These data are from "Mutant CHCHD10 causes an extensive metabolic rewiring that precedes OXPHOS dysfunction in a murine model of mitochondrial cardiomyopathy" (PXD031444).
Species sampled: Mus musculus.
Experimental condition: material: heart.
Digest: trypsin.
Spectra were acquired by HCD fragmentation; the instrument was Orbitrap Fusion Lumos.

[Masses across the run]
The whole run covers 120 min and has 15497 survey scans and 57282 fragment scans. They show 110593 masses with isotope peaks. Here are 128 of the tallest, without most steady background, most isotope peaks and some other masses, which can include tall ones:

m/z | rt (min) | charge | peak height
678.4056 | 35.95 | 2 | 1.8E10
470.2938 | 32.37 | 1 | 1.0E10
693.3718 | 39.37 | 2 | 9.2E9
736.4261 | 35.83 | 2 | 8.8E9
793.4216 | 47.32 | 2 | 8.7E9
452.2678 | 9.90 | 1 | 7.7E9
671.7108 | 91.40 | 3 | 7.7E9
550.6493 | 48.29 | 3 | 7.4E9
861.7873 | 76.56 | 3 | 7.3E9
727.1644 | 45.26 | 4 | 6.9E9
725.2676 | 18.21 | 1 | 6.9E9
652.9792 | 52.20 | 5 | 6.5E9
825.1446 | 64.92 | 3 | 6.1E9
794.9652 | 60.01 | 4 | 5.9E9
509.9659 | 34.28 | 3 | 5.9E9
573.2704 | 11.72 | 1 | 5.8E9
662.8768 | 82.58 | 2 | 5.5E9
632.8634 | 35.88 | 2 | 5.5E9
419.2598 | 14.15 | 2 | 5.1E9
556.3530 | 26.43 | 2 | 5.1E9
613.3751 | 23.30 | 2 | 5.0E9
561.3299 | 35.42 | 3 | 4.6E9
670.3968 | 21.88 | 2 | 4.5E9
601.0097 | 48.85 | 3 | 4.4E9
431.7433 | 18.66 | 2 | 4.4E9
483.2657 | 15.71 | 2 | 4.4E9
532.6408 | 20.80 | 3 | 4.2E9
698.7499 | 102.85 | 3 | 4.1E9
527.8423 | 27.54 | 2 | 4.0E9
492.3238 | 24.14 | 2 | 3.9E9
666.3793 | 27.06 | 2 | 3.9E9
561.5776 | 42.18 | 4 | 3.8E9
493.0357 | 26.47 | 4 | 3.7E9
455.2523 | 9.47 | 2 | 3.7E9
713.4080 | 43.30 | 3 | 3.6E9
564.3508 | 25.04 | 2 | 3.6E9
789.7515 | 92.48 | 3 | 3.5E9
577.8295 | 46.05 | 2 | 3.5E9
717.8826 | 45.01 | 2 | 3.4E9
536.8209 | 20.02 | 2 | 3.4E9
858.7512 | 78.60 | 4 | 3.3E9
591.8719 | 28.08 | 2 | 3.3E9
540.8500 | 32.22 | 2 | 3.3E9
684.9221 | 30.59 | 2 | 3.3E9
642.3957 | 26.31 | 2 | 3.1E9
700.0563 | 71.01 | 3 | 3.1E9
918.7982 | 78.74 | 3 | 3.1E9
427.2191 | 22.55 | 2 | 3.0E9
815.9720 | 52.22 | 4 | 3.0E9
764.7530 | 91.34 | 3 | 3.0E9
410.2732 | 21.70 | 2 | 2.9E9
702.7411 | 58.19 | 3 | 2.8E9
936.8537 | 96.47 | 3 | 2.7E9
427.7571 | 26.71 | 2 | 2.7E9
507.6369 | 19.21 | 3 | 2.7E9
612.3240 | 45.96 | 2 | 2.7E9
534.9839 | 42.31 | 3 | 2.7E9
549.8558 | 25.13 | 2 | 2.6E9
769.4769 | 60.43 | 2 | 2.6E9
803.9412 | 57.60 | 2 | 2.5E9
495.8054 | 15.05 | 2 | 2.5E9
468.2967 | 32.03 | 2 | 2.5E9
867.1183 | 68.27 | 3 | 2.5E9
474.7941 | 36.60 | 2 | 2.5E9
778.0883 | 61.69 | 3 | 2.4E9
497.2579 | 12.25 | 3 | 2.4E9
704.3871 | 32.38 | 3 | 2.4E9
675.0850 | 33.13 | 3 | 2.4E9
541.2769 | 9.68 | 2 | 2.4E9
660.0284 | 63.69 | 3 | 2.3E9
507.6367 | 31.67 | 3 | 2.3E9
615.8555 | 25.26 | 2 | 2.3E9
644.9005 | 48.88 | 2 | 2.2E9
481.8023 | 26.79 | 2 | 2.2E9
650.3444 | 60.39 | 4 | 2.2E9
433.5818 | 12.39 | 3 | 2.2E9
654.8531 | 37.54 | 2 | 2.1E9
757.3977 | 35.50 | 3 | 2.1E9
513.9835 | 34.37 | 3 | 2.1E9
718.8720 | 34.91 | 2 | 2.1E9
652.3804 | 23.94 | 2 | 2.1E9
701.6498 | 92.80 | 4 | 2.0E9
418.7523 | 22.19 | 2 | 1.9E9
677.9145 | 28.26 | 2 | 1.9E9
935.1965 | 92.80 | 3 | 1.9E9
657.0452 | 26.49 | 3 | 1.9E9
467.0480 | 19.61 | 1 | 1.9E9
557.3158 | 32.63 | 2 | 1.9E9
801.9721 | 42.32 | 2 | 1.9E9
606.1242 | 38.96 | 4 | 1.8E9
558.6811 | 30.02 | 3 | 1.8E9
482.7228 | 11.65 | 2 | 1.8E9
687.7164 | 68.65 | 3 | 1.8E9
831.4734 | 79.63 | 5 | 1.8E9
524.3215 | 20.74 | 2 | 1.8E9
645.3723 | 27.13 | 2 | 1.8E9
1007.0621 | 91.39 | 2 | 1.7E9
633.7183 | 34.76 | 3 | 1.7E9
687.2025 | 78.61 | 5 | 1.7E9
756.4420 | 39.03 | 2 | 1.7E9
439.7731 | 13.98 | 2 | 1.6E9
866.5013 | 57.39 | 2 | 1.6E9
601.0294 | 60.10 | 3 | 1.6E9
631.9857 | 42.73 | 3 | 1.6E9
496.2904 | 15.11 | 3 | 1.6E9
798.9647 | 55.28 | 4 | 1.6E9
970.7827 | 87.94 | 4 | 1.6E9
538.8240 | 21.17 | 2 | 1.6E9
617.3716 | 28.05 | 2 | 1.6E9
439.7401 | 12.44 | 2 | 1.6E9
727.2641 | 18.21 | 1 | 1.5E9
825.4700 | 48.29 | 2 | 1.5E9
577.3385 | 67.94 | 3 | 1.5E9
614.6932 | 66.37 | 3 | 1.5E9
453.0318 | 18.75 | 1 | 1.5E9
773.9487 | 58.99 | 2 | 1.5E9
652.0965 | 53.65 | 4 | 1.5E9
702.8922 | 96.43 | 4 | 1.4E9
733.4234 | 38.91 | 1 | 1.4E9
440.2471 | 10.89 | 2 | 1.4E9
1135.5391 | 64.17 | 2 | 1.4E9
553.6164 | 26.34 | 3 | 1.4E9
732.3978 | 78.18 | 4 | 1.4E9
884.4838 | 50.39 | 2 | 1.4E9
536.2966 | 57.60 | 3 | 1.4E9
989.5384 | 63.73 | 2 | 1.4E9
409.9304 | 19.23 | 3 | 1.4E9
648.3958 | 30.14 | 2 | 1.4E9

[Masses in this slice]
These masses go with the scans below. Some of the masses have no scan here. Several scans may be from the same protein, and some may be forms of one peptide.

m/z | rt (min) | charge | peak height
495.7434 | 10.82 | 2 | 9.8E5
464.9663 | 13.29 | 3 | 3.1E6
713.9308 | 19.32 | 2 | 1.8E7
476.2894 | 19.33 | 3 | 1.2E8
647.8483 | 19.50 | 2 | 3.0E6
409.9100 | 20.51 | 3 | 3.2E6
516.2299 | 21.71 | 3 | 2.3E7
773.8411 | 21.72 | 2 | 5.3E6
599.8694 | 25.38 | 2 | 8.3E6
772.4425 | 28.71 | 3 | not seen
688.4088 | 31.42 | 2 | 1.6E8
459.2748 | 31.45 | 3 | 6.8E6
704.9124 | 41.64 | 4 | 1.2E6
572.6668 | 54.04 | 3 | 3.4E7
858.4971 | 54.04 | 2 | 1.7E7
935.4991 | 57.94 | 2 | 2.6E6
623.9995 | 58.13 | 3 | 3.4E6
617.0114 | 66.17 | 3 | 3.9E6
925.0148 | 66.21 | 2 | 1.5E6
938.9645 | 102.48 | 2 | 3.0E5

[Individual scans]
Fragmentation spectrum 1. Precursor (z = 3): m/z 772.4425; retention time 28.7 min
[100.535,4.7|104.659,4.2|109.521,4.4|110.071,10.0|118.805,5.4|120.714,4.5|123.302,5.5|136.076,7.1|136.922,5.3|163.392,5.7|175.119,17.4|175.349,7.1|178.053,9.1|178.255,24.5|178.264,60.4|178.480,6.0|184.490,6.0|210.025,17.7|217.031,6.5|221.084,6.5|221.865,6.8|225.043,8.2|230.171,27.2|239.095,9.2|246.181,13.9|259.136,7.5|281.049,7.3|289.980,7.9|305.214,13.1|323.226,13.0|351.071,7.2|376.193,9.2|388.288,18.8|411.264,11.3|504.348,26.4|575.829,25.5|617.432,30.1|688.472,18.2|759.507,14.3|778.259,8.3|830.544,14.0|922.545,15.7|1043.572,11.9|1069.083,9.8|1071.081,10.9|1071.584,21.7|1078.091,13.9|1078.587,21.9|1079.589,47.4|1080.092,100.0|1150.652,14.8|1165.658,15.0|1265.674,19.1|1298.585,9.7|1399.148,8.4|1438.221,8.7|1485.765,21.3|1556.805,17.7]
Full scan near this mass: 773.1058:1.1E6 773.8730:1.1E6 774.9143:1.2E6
Proposed sequence: K[TMTpro]ALAAAGYDVEK[TMTpro]NNSR - 95%
Ions assigned: 175.119 (y1); 376.193 (y3); 922.545 (y5); 1150.652 (y7); 575.829 (y7++); 1265.674 (y8); 1485.765 (y10); 1556.805 (y11); 504.348 (b2); 617.432 (b3); 688.472 (b4); 759.507 (b5); 830.544 (b6); 1165.658 (b9); 136.076 (imm(Y)); 305.214 (intact tag)

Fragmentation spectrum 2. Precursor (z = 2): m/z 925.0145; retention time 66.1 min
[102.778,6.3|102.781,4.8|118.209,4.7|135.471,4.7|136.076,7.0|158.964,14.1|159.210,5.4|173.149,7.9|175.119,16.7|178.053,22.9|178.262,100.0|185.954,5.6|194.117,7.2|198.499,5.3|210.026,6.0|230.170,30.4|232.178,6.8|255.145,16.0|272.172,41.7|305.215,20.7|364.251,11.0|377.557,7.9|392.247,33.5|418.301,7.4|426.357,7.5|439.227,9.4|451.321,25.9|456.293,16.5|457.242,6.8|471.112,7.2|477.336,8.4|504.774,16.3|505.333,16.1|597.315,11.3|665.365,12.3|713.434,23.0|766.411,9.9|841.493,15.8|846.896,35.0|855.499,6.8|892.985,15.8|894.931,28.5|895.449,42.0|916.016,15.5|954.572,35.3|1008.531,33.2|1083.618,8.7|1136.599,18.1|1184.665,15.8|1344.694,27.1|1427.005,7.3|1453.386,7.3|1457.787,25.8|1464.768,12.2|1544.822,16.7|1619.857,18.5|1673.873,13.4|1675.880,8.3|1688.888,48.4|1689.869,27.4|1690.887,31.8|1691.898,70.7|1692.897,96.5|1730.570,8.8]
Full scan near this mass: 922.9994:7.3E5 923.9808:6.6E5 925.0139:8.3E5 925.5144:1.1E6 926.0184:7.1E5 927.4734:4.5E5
Proposed sequence: [TMTpro]-SLC[Carbamidomethyl]TELQGTVAIPR - 99%
Ions assigned: 175.119 (y1); 272.172 (y2); 456.293 (y4); 713.434 (y7); 841.493 (y8); 954.572 (y9); 1083.618 (y10); 1184.665 (y11); 1344.694 (y12); 1457.787 (y13); 392.247 (b1); 505.333 (b2); 665.365 (b3); 766.411 (b4); 895.449 (b5); 1008.531 (b6); 1136.599 (b7); 1464.768 (b11); 255.145 (y2-NH3); 364.251 (a1); 477.336 (a2); 916.016 (parent-H2O++); 305.215 (intact tag)

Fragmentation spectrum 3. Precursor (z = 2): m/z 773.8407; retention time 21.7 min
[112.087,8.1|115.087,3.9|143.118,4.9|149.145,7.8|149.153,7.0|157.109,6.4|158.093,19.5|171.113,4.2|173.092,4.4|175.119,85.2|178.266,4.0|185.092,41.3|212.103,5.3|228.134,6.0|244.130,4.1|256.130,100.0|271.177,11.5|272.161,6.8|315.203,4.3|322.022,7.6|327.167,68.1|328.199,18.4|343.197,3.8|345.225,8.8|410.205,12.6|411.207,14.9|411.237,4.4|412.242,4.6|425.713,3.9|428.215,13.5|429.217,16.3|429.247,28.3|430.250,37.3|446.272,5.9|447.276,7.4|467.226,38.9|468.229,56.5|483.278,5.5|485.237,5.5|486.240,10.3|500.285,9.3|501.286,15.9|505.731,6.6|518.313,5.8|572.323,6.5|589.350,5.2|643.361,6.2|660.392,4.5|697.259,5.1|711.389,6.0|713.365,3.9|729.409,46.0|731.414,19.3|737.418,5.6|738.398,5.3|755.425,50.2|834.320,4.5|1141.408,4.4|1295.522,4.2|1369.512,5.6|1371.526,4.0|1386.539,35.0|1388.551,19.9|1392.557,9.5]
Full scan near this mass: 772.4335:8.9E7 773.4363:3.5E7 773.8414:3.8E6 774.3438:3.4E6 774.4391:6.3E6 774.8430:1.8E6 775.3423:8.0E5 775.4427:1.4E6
Proposed sequence: [TMTpro]-TC[Carbamidomethyl]FHC[Carbamidomethyl]MAC[Carbamidomethyl]R - 90%
Ions assigned: 175.119 (y1); 697.259 (y5); 834.320 (y6); 1141.408 (y8); 713.365 (b3); 425.713 (b4++); 505.731 (b5++); 157.109 (y1-H2O); 158.093 (y1-NH3); 112.087 (imm(R-NH3))

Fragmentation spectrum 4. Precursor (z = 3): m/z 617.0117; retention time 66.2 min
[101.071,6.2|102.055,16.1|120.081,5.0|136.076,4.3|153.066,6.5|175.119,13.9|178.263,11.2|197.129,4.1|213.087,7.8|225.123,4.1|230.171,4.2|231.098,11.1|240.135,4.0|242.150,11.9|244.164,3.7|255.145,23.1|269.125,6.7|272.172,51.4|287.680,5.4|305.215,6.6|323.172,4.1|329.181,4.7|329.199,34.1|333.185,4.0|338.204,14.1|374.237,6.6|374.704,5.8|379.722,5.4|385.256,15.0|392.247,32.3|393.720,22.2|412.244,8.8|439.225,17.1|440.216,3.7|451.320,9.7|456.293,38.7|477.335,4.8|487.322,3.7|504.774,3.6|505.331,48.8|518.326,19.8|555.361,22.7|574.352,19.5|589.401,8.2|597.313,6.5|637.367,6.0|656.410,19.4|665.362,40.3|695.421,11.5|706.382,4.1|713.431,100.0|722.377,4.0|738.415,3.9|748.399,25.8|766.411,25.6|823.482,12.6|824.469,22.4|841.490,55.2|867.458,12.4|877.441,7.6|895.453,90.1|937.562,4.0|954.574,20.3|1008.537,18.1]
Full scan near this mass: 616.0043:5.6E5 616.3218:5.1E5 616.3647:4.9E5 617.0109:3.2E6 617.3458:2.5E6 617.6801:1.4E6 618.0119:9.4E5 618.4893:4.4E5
Same neutral mass as scan 2, at another charge and at about the same time. Recurring here: that scan's b5, b6, y1, y2, y4, y7, y8 and y9.
Proposed sequence: [TMTpro]-SLC[Carbamidomethyl]TELQGTVAIPR - 99%
Ions assigned: 175.119 (y1); 272.172 (y2); 385.256 (y3); 456.293 (y4); 555.361 (y5); 656.410 (y6); 713.431 (y7); 841.490 (y8); 954.574 (y9); 392.247 (b1); 505.331 (b2); 665.362 (b3); 766.411 (b4); 895.453 (b5); 1008.537 (b6); 255.145 (y2-NH3); 695.421 (y7-H2O); 823.482 (y8-H2O); 824.469 (y8-NH3); 412.244 (y8-H2O++); 487.322 (b2-H2O); 748.399 (b4-H2O); 877.441 (b5-H2O); 477.335 (a2); 637.367 (a3); 738.415 (a4); 867.458 (a5); 213.087 (int TE-H2O); 231.098 (int TE); 242.150 (int LQ); 329.181 (int GTVA); 101.071 (imm(Q)); 102.055 (imm(E)); 305.215 (intact tag)

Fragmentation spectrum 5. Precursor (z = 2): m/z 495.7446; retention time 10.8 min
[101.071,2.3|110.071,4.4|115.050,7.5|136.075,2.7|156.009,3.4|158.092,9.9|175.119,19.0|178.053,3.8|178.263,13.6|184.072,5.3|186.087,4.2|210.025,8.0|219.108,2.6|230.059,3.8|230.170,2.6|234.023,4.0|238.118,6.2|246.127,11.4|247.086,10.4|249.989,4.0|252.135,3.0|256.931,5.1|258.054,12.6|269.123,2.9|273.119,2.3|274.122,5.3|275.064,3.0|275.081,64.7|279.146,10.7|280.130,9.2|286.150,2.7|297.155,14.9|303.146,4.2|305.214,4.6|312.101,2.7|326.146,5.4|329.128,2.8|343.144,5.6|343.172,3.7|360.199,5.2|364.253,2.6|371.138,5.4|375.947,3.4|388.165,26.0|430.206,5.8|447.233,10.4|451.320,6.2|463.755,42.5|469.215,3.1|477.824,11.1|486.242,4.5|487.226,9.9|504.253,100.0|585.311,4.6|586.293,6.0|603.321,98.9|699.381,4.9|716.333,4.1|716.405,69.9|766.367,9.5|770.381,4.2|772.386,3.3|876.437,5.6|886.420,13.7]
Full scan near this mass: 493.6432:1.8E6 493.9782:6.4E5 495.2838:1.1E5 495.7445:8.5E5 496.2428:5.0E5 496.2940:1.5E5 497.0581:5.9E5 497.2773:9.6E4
Proposed sequence: NC[Carbamidomethyl]LVGSGQR - 99%
Ions assigned: 175.119 (y1); 360.199 (y3); 447.233 (y4); 504.253 (y5); 603.321 (y6); 716.405 (y7); 876.437 (y8); 275.081 (b2); 388.165 (b3); 158.092 (y1-NH3); 286.150 (y2-NH3); 343.172 (y3-NH3); 430.206 (y4-NH3); 486.242 (y5-H2O); 585.311 (y6-H2O); 586.293 (y6-NH3); 699.381 (y7-NH3); 258.054 (b2-NH3); 371.138 (b3-NH3); 247.086 (a2); 186.087 (int GQ); 246.127 (int C[Carbamidomethyl]L-CO); 273.119 (int SGQ); 274.122 (int C[Carbamidomethyl]L); 101.071 (imm(Q))

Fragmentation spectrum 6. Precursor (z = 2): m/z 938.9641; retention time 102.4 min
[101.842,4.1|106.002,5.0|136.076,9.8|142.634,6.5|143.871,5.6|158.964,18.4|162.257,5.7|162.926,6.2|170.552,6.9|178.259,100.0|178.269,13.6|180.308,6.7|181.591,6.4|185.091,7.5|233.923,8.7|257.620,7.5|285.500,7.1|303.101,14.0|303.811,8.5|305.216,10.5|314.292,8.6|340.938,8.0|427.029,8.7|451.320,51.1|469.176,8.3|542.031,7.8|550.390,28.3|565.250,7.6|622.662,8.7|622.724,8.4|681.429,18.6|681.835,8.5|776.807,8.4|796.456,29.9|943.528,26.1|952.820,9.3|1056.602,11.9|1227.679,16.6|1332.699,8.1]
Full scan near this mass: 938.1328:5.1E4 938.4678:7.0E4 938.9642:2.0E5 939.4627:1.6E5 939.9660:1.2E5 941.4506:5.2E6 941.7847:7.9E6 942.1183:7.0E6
Proposed sequence: [Acetyl]-MEPSYGGGLFDMVK[TMTpro] - 99%
Ions assigned: 451.320 (y1); 550.390 (y2); 681.429 (y3); 796.456 (y4); 943.528 (y5); 1056.602 (y6); 1227.679 (y9); 303.101 (b2); 469.176 (b4-H2O); 136.076 (imm(Y)); 305.216 (intact tag)

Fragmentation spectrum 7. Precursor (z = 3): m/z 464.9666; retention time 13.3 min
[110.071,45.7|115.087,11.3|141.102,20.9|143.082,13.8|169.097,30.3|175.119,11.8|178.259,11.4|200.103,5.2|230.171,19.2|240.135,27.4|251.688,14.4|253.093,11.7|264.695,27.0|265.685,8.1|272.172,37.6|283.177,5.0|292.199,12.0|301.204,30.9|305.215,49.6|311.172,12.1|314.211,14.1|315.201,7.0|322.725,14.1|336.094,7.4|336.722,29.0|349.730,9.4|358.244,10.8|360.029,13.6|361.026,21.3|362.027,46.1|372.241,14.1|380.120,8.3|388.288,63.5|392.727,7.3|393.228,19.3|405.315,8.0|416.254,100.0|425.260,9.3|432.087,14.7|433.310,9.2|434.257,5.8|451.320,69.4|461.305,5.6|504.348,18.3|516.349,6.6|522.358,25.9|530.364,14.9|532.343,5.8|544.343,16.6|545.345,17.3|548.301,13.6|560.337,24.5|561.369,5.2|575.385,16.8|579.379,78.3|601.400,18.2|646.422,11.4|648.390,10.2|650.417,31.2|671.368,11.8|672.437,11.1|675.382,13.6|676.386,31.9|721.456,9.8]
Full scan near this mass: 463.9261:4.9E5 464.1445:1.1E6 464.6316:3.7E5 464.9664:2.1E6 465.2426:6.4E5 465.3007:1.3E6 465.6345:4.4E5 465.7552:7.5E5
Proposed sequence: K[TMTpro]PAAAAGAK[TMTpro] - 80%; alternatively [TMTpro]-KPAAAAGAK[TMTpro] - 15%
Localization is not certain.
Ions assigned for the leading candidate: 451.320 (y1); 522.358 (y2); 579.379 (y3); 650.417 (y4); 721.456 (y5); 530.364 (b2); 265.685 (b2++); 601.400 (b3); 301.204 (b3++); 672.437 (b4); 336.722 (b4++); 372.241 (b5++); 433.310 (y1-H2O); 504.348 (y2-H2O); 561.369 (y3-H2O); 292.199 (b3-H2O++); 405.315 (a1); 200.103 (int AAG); 240.135 (int PAA); 311.172 (int PAAA); 305.215 (intact tag)

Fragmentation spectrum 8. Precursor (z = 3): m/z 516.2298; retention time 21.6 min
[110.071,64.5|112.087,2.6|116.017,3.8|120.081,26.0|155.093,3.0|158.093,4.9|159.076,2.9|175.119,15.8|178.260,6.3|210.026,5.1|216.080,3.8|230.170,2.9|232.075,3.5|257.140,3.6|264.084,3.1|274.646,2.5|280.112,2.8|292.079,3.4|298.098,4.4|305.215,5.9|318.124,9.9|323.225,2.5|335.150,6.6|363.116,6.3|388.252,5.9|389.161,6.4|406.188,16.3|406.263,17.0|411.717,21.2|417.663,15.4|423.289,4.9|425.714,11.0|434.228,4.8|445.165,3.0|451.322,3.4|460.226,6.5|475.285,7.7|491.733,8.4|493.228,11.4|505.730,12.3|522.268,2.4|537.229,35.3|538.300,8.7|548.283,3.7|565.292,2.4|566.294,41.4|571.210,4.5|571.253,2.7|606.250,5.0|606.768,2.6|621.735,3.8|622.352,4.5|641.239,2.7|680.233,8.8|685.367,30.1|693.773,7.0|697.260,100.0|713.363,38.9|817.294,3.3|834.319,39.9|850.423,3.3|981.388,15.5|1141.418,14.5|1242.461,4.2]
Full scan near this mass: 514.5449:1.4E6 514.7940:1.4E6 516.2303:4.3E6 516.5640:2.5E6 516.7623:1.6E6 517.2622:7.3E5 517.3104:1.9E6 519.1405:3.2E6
Same neutral mass as scan 3, at another charge and at about the same time. Recurring here: scan 3's b3, b4++, b5++, y1, y5, y6 and y8.
Proposed sequence: [TMTpro]-TC[Carbamidomethyl]FHC[Carbamidomethyl]MAC[Carbamidomethyl]R - 99%
Ions assigned: 175.119 (y1); 335.150 (y2); 406.188 (y3); 537.229 (y4); 697.260 (y5); 834.319 (y6); 417.663 (y6++); 981.388 (y7); 1141.418 (y8); 571.210 (y8++); 406.263 (b1); 566.294 (b2); 713.363 (b3); 850.423 (b4); 425.714 (b4++); 505.730 (b5++); 571.253 (b6++); 606.768 (b7++); 158.093 (y1-NH3); 318.124 (y2-NH3); 389.161 (y3-NH3); 680.233 (y5-NH3); 817.294 (y6-NH3); 548.283 (b2-H2O); 538.300 (a2); 685.367 (a3); 232.075 (int AC[Carbamidomethyl]); 264.084 (int C[Carbamidomethyl]M-CO); 292.079 (int C[Carbamidomethyl]M); 298.098 (int HC[Carbamidomethyl]); 363.116 (int C[Carbamidomethyl]MA); 445.165 (int C[Carbamidomethyl]FH); 110.071 (imm(H)); 112.087 (imm(R-NH3)); 120.081 (imm(F)); 305.215 (intact tag)

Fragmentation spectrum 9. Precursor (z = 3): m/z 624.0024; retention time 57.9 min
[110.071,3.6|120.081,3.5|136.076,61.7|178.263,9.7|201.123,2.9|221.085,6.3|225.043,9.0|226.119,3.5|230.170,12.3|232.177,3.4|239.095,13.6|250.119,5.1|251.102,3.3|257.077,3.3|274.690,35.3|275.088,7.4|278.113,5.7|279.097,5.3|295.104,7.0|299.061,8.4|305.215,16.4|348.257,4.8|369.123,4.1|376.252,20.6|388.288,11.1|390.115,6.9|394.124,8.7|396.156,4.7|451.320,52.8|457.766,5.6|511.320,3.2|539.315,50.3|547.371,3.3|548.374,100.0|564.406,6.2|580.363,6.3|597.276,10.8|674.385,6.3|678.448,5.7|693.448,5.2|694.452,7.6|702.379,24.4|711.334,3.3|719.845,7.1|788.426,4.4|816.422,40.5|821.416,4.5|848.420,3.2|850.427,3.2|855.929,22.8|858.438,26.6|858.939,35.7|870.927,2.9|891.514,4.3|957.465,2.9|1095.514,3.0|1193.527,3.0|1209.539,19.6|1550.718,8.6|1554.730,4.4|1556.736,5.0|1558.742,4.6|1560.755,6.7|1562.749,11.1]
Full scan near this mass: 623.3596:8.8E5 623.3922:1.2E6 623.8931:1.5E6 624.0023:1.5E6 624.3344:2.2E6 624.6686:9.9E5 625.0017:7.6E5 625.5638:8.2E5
Proposed sequence: [TMTpro]-AYYNYDDLPK[TMTpro] - 99%
Ions assigned: 451.320 (y1); 548.374 (y2); 274.690 (y2++); 891.514 (y5); 376.252 (b1); 539.315 (b2); 702.379 (b3); 816.422 (b4); 1209.539 (b7); 348.257 (a1); 511.320 (a2); 674.385 (a3); 788.426 (a4); 250.119 (int YN-CO); 251.102 (int YD-CO); 278.113 (int YN); 279.097 (int YD); 394.124 (int YDD); 136.076 (imm(Y)); 305.215 (intact tag)

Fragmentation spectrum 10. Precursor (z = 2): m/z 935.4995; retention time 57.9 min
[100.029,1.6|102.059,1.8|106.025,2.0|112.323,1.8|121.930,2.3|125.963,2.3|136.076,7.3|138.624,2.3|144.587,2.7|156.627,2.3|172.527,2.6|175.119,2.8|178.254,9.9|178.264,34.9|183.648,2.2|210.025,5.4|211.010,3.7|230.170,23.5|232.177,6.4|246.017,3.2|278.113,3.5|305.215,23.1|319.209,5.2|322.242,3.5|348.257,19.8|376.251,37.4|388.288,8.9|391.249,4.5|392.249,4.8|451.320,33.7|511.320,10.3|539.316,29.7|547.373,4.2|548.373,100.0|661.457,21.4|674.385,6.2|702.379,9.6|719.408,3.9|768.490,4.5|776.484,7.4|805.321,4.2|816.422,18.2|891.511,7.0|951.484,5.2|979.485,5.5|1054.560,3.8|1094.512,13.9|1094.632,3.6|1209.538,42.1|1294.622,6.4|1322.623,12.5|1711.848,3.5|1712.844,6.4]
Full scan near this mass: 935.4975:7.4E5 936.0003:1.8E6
The same neutral mass as scan 9, at another charge and at about the same time. Shared peaks include scan 9's b1, b2, b3, b4, b7, y1, y2 and y5.
Proposed sequence: [TMTpro]-AYYNYDDLPK[TMTpro] - 99%
Ions assigned: 451.320 (y1); 548.373 (y2); 661.457 (y3); 776.484 (y4); 891.511 (y5); 376.251 (b1); 539.316 (b2); 702.379 (b3); 816.422 (b4); 979.485 (b5); 1094.512 (b6); 1209.538 (b7); 1322.623 (b8); 348.257 (a1); 511.320 (a2); 674.385 (a3); 951.484 (a5); 1294.622 (a8); 278.113 (int YN); 136.076 (imm(Y)); 305.215 (intact tag)

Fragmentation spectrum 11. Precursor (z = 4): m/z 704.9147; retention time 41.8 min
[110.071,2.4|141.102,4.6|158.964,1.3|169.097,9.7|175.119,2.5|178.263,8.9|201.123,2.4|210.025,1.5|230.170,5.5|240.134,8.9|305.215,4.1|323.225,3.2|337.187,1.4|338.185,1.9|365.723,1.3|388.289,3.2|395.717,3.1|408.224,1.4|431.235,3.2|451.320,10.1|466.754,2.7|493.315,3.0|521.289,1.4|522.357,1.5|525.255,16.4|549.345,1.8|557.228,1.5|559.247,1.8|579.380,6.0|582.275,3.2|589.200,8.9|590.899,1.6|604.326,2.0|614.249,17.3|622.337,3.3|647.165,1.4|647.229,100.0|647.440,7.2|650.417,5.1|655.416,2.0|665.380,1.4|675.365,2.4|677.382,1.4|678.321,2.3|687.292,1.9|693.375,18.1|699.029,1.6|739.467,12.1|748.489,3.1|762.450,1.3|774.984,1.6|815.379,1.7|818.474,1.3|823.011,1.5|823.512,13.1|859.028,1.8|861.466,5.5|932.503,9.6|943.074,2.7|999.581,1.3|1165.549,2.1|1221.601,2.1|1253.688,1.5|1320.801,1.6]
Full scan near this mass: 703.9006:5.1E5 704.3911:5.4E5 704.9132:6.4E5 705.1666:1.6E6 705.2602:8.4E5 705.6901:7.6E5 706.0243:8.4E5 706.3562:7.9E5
Proposed sequence: [TMTpro]-SETAPAAPAAPAPAEK[TMTpro]TPVK[TMTpro] - 99%
Ions assigned: 451.320 (y1); 647.440 (y3); 748.489 (y4); 590.899 (y5++); 655.416 (y6++); 739.467 (y8++); 493.315 (y8+++); 774.984 (y9++); 823.512 (y10++); 549.345 (y10+++); 859.028 (y11++); 943.074 (y13++); 521.289 (b2); 622.337 (b3); 693.375 (b4); 861.466 (b6); 932.503 (b7); 604.326 (b3-H2O); 675.365 (b4-H2O); 665.380 (a4); 240.134 (int APA); 337.187 (int PAAP); 408.224 (int PAAPA); 305.215 (intact tag)

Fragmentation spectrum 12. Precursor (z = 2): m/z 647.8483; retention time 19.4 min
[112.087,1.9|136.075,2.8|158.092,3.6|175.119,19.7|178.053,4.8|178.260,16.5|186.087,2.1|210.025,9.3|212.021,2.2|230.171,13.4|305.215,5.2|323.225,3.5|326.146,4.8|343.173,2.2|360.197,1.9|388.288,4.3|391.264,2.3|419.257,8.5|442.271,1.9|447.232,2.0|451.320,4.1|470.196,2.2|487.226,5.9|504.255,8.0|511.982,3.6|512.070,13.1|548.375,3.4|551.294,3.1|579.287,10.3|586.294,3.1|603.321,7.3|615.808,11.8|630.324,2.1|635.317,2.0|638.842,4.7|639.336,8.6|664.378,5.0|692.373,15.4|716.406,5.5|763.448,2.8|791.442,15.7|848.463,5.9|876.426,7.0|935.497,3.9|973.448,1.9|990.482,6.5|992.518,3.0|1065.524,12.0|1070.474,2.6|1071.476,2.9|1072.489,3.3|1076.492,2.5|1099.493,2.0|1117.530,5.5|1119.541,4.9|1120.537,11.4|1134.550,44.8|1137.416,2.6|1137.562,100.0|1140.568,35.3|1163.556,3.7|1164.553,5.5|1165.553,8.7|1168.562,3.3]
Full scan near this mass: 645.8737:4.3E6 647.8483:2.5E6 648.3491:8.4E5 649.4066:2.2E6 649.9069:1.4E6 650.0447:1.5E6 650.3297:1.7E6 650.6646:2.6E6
Relative to scan 5, this peptide measures about 304.21 Da heavier. Recurring here: that scan's y1, y3, y4, y5, y6 and y7. Shifted by that mass: that scan's b2 to 579.287, b3 to 692.373.
Proposed sequence: [TMTpro]-NC[Carbamidomethyl]LVGSGQR - 99%
Ions assigned: 175.119 (y1); 360.197 (y3); 447.232 (y4); 504.255 (y5); 603.321 (y6); 716.406 (y7); 419.257 (b1); 579.287 (b2); 692.373 (b3); 791.442 (b4); 848.463 (b5); 935.497 (b6); 992.518 (b7); 158.092 (y1-NH3); 343.173 (y3-NH3); 487.226 (y5-NH3); 586.294 (y6-NH3); 391.264 (a1); 551.294 (a2); 664.378 (a3); 763.448 (a4); 638.842 (parent-H2O++); 639.336 (parent-NH3++); 112.087 (imm(R-NH3)); 305.215 (intact tag)

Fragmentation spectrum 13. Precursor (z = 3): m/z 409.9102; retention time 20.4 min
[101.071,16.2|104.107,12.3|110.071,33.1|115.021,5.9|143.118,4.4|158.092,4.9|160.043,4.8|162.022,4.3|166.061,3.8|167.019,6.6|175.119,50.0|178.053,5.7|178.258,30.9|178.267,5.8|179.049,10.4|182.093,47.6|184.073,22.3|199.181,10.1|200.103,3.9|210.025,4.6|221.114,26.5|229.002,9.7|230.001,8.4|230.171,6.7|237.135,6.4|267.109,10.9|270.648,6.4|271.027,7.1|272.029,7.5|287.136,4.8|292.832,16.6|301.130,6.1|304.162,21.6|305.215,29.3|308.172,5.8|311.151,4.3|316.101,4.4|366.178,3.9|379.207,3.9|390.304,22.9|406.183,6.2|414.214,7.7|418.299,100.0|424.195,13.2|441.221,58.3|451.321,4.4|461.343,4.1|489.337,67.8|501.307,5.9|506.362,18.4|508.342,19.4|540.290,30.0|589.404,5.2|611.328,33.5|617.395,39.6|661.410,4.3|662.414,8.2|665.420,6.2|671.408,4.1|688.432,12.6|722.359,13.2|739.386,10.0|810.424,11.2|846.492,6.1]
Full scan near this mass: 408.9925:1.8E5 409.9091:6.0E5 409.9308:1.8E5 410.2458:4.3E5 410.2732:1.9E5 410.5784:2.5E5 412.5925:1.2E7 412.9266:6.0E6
Proposed sequence: [TMTpro]-LAQAVHER - 99%
Ions assigned: 175.119 (y1); 304.162 (y2); 441.221 (y3); 221.114 (y3++); 540.290 (y4); 270.648 (y4++); 611.328 (y5); 739.386 (y6); 810.424 (y7); 418.299 (b1); 489.337 (b2); 617.395 (b3); 688.432 (b4); 158.092 (y1-NH3); 287.136 (y2-NH3); 424.195 (y3-NH3); 722.359 (y6-NH3); 671.408 (b4-NH3); 390.304 (a1); 461.343 (a2); 589.404 (a3); 200.103 (int AQ); 237.135 (int VH); 267.109 (int HE); 308.172 (int AVH); 366.178 (int VHE); 101.071 (imm(Q)); 110.071 (imm(H)); 305.215 (intact tag)

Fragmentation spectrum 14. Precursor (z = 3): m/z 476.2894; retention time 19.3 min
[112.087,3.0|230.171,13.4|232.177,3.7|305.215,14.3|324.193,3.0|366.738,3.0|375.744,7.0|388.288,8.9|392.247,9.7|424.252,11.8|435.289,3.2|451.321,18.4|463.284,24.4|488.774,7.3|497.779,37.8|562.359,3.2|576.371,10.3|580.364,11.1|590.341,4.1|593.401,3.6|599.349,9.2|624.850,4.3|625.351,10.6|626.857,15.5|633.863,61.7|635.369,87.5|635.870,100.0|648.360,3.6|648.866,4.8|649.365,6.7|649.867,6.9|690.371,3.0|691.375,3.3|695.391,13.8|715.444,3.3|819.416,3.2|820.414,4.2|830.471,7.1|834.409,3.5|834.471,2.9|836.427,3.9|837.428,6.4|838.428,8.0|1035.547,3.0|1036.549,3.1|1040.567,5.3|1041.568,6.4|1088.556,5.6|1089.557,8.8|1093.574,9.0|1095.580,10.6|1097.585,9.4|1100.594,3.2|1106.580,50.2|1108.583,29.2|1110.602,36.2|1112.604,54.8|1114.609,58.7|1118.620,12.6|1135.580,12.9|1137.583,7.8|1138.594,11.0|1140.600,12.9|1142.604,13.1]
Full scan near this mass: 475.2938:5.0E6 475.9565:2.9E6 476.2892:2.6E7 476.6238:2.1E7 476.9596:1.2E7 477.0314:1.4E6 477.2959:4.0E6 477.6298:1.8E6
Proposed sequence: [TMTpro]-SALRDEK[TMTpro] - 90%
Ions assigned: 451.321 (y1); 580.364 (y2); 695.391 (y3); 392.247 (b1); 463.284 (b2); 576.371 (b3); 366.738 (b4++); 424.252 (b5++); 488.774 (b6++); 562.359 (y2-H2O); 834.471 (y4-NH3); 715.444 (b4-NH3); 830.471 (b5-NH3); 435.289 (a2); 112.087 (imm(R-NH3)); 305.215 (intact tag)

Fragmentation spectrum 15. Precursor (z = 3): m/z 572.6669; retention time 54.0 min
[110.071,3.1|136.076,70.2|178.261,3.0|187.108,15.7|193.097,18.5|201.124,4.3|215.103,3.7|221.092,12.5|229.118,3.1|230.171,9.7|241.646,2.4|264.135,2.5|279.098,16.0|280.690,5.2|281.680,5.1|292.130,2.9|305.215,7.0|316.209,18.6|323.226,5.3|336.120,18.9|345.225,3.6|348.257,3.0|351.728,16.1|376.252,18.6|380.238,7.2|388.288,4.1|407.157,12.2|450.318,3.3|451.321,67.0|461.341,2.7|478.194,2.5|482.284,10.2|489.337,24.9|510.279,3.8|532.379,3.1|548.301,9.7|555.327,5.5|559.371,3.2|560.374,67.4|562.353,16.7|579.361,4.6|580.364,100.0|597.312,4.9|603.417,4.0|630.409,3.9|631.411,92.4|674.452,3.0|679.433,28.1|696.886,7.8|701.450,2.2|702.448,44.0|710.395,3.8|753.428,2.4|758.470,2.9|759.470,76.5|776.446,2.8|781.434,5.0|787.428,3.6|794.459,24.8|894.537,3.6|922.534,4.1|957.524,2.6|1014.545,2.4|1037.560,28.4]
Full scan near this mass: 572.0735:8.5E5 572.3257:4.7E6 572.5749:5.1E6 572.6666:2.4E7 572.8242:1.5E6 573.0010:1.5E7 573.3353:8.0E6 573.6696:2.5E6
Proposed sequence: [TMTpro]-ALAAAGYDVEK[TMTpro] - 99%
Ions assigned: 451.321 (y1); 580.364 (y2); 679.433 (y3); 794.459 (y4); 957.524 (y5); 1014.545 (y6); 376.252 (b1); 489.337 (b2); 560.374 (b3); 631.411 (b4); 702.448 (b5); 759.470 (b6); 922.534 (b7); 1037.560 (b8); 562.353 (y2-H2O); 281.680 (y2-H2O++); 776.446 (y4-H2O); 348.257 (a1); 461.341 (a2); 532.379 (a3); 603.417 (a4); 674.452 (a5); 894.537 (a7); 187.108 (int DV-CO); 193.097 (int GY-CO); 201.124 (int VE-CO); 215.103 (int DV); 221.092 (int GY); 229.118 (int VE); 279.098 (int YD); 292.130 (int AGY); 336.120 (int GYD); 407.157 (int AGYD); 136.076 (imm(Y)); 305.215 (intact tag)

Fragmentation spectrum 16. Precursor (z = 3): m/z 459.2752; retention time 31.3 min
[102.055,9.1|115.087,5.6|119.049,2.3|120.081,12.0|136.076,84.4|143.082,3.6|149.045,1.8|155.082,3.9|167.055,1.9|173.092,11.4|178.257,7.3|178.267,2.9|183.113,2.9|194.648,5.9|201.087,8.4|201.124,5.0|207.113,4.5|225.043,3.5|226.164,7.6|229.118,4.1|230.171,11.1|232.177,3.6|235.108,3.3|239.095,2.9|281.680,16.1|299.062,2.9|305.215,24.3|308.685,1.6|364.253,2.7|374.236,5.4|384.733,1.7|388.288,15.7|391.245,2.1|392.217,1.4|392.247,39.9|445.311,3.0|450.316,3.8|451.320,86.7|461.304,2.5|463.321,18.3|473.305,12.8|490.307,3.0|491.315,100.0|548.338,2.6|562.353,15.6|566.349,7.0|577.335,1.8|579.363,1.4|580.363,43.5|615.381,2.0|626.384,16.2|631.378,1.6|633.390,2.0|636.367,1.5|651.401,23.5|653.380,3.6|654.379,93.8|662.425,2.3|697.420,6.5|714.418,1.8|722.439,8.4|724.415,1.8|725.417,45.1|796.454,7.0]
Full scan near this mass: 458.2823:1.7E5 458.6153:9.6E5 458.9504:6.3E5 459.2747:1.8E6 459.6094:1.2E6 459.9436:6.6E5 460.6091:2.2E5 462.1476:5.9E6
Proposed sequence: [TMTpro]-SVYAAEK[TMTpro] - 99%
Ions assigned: 451.320 (y1); 226.164 (y1++); 580.363 (y2); 651.401 (y3); 722.439 (y4); 392.247 (b1); 491.315 (b2); 654.379 (b3); 725.417 (b4); 796.454 (b5); 562.353 (y2-H2O); 281.680 (y2-H2O++); 633.390 (y3-H2O); 473.305 (b2-H2O); 636.367 (b3-H2O); 364.253 (a1); 463.321 (a2); 626.384 (a3); 697.420 (a4); 115.087 (int AA-CO); 143.082 (int AA); 173.092 (int AE-CO); 201.087 (int AE); 207.113 (int YA-CO); 235.108 (int YA); 102.055 (imm(E)); 136.076 (imm(Y)); 305.215 (intact tag)

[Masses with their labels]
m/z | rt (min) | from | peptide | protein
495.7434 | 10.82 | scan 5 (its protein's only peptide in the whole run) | NC[Carbamidomethyl]LVGSGQR | Eif2b3 (rests on one peptide)
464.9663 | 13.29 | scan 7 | K[TMTpro]PAAAAGAK[TMTpro] (site uncertain) | H1-4 (or a close relative)
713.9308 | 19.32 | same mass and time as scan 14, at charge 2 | [TMTpro]-SALRDEK[TMTpro] | Acot2
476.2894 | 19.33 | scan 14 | [TMTpro]-SALRDEK[TMTpro] | Acot2
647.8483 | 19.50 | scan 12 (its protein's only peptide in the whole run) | [TMTpro]-NC[Carbamidomethyl]LVGSGQR | Eif2b3 (rests on one peptide)
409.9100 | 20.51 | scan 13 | [TMTpro]-LAQAVHER | Acot2
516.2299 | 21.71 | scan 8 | [TMTpro]-TC[Carbamidomethyl]FHC[Carbamidomethyl]MAC[Carbamidomethyl]R | Csrp3
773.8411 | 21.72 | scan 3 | [TMTpro]-TC[Carbamidomethyl]FHC[Carbamidomethyl]MAC[Carbamidomethyl]R | Csrp3
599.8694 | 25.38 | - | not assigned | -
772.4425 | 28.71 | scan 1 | K[TMTpro]ALAAAGYDVEK[TMTpro]NNSR | H1-4 (or a close relative)
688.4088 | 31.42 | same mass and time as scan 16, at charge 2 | [TMTpro]-SVYAAEK[TMTpro] | Csrp3 (or a close relative)
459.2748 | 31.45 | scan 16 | [TMTpro]-SVYAAEK[TMTpro] | Csrp3 (or a close relative)
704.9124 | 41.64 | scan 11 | [TMTpro]-SETAPAAPAAPAPAEK[TMTpro]TPVK[TMTpro] | H1-4
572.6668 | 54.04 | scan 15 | [TMTpro]-ALAAAGYDVEK[TMTpro] | H1-4 (or a close relative)
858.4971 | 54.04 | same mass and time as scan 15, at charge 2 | [TMTpro]-ALAAAGYDVEK[TMTpro] | H1-4 (or a close relative)
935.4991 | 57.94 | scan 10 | [TMTpro]-AYYNYDDLPK[TMTpro] | Acot2 (or a close relative)
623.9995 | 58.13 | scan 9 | [TMTpro]-AYYNYDDLPK[TMTpro] | Acot2 (or a close relative)
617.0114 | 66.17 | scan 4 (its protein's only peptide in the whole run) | [TMTpro]-SLC[Carbamidomethyl]TELQGTVAIPR | Mbl1 (rests on one peptide)
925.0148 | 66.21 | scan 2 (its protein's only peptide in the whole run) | [TMTpro]-SLC[Carbamidomethyl]TELQGTVAIPR | Mbl1 (rests on one peptide)
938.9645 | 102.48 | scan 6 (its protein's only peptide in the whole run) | [Acetyl]-MEPSYGGGLFDMVK[TMTpro] | Dnajc6 (rests on one peptide)

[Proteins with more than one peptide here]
- Scans 1, 7, 11 and 15: 4 peptides of Histone H1.4 (H1-4, P43274). These scans cover residues 2-21, 64-79 and 160-168 of its 219 residues. 3 of the peptides could also come from a close relative.
- Scans 3, 8 and 16: 2 peptides of Cysteine and glycine-rich protein 3 (Csrp3, P50462). These scans cover residues 33-41 and 126-132 of its 194 residues. 1 of the peptides could also come from a close relative.
- Scans 9, 10, 13 and 14: 3 peptides of Acyl-coenzyme A thioesterase 2, mitochondrial (Acot2, Q9QYR9). These scans cover residues 77-83, 161-168 and 230-239 of its 453 residues. 1 of the peptides could also come from a close relative.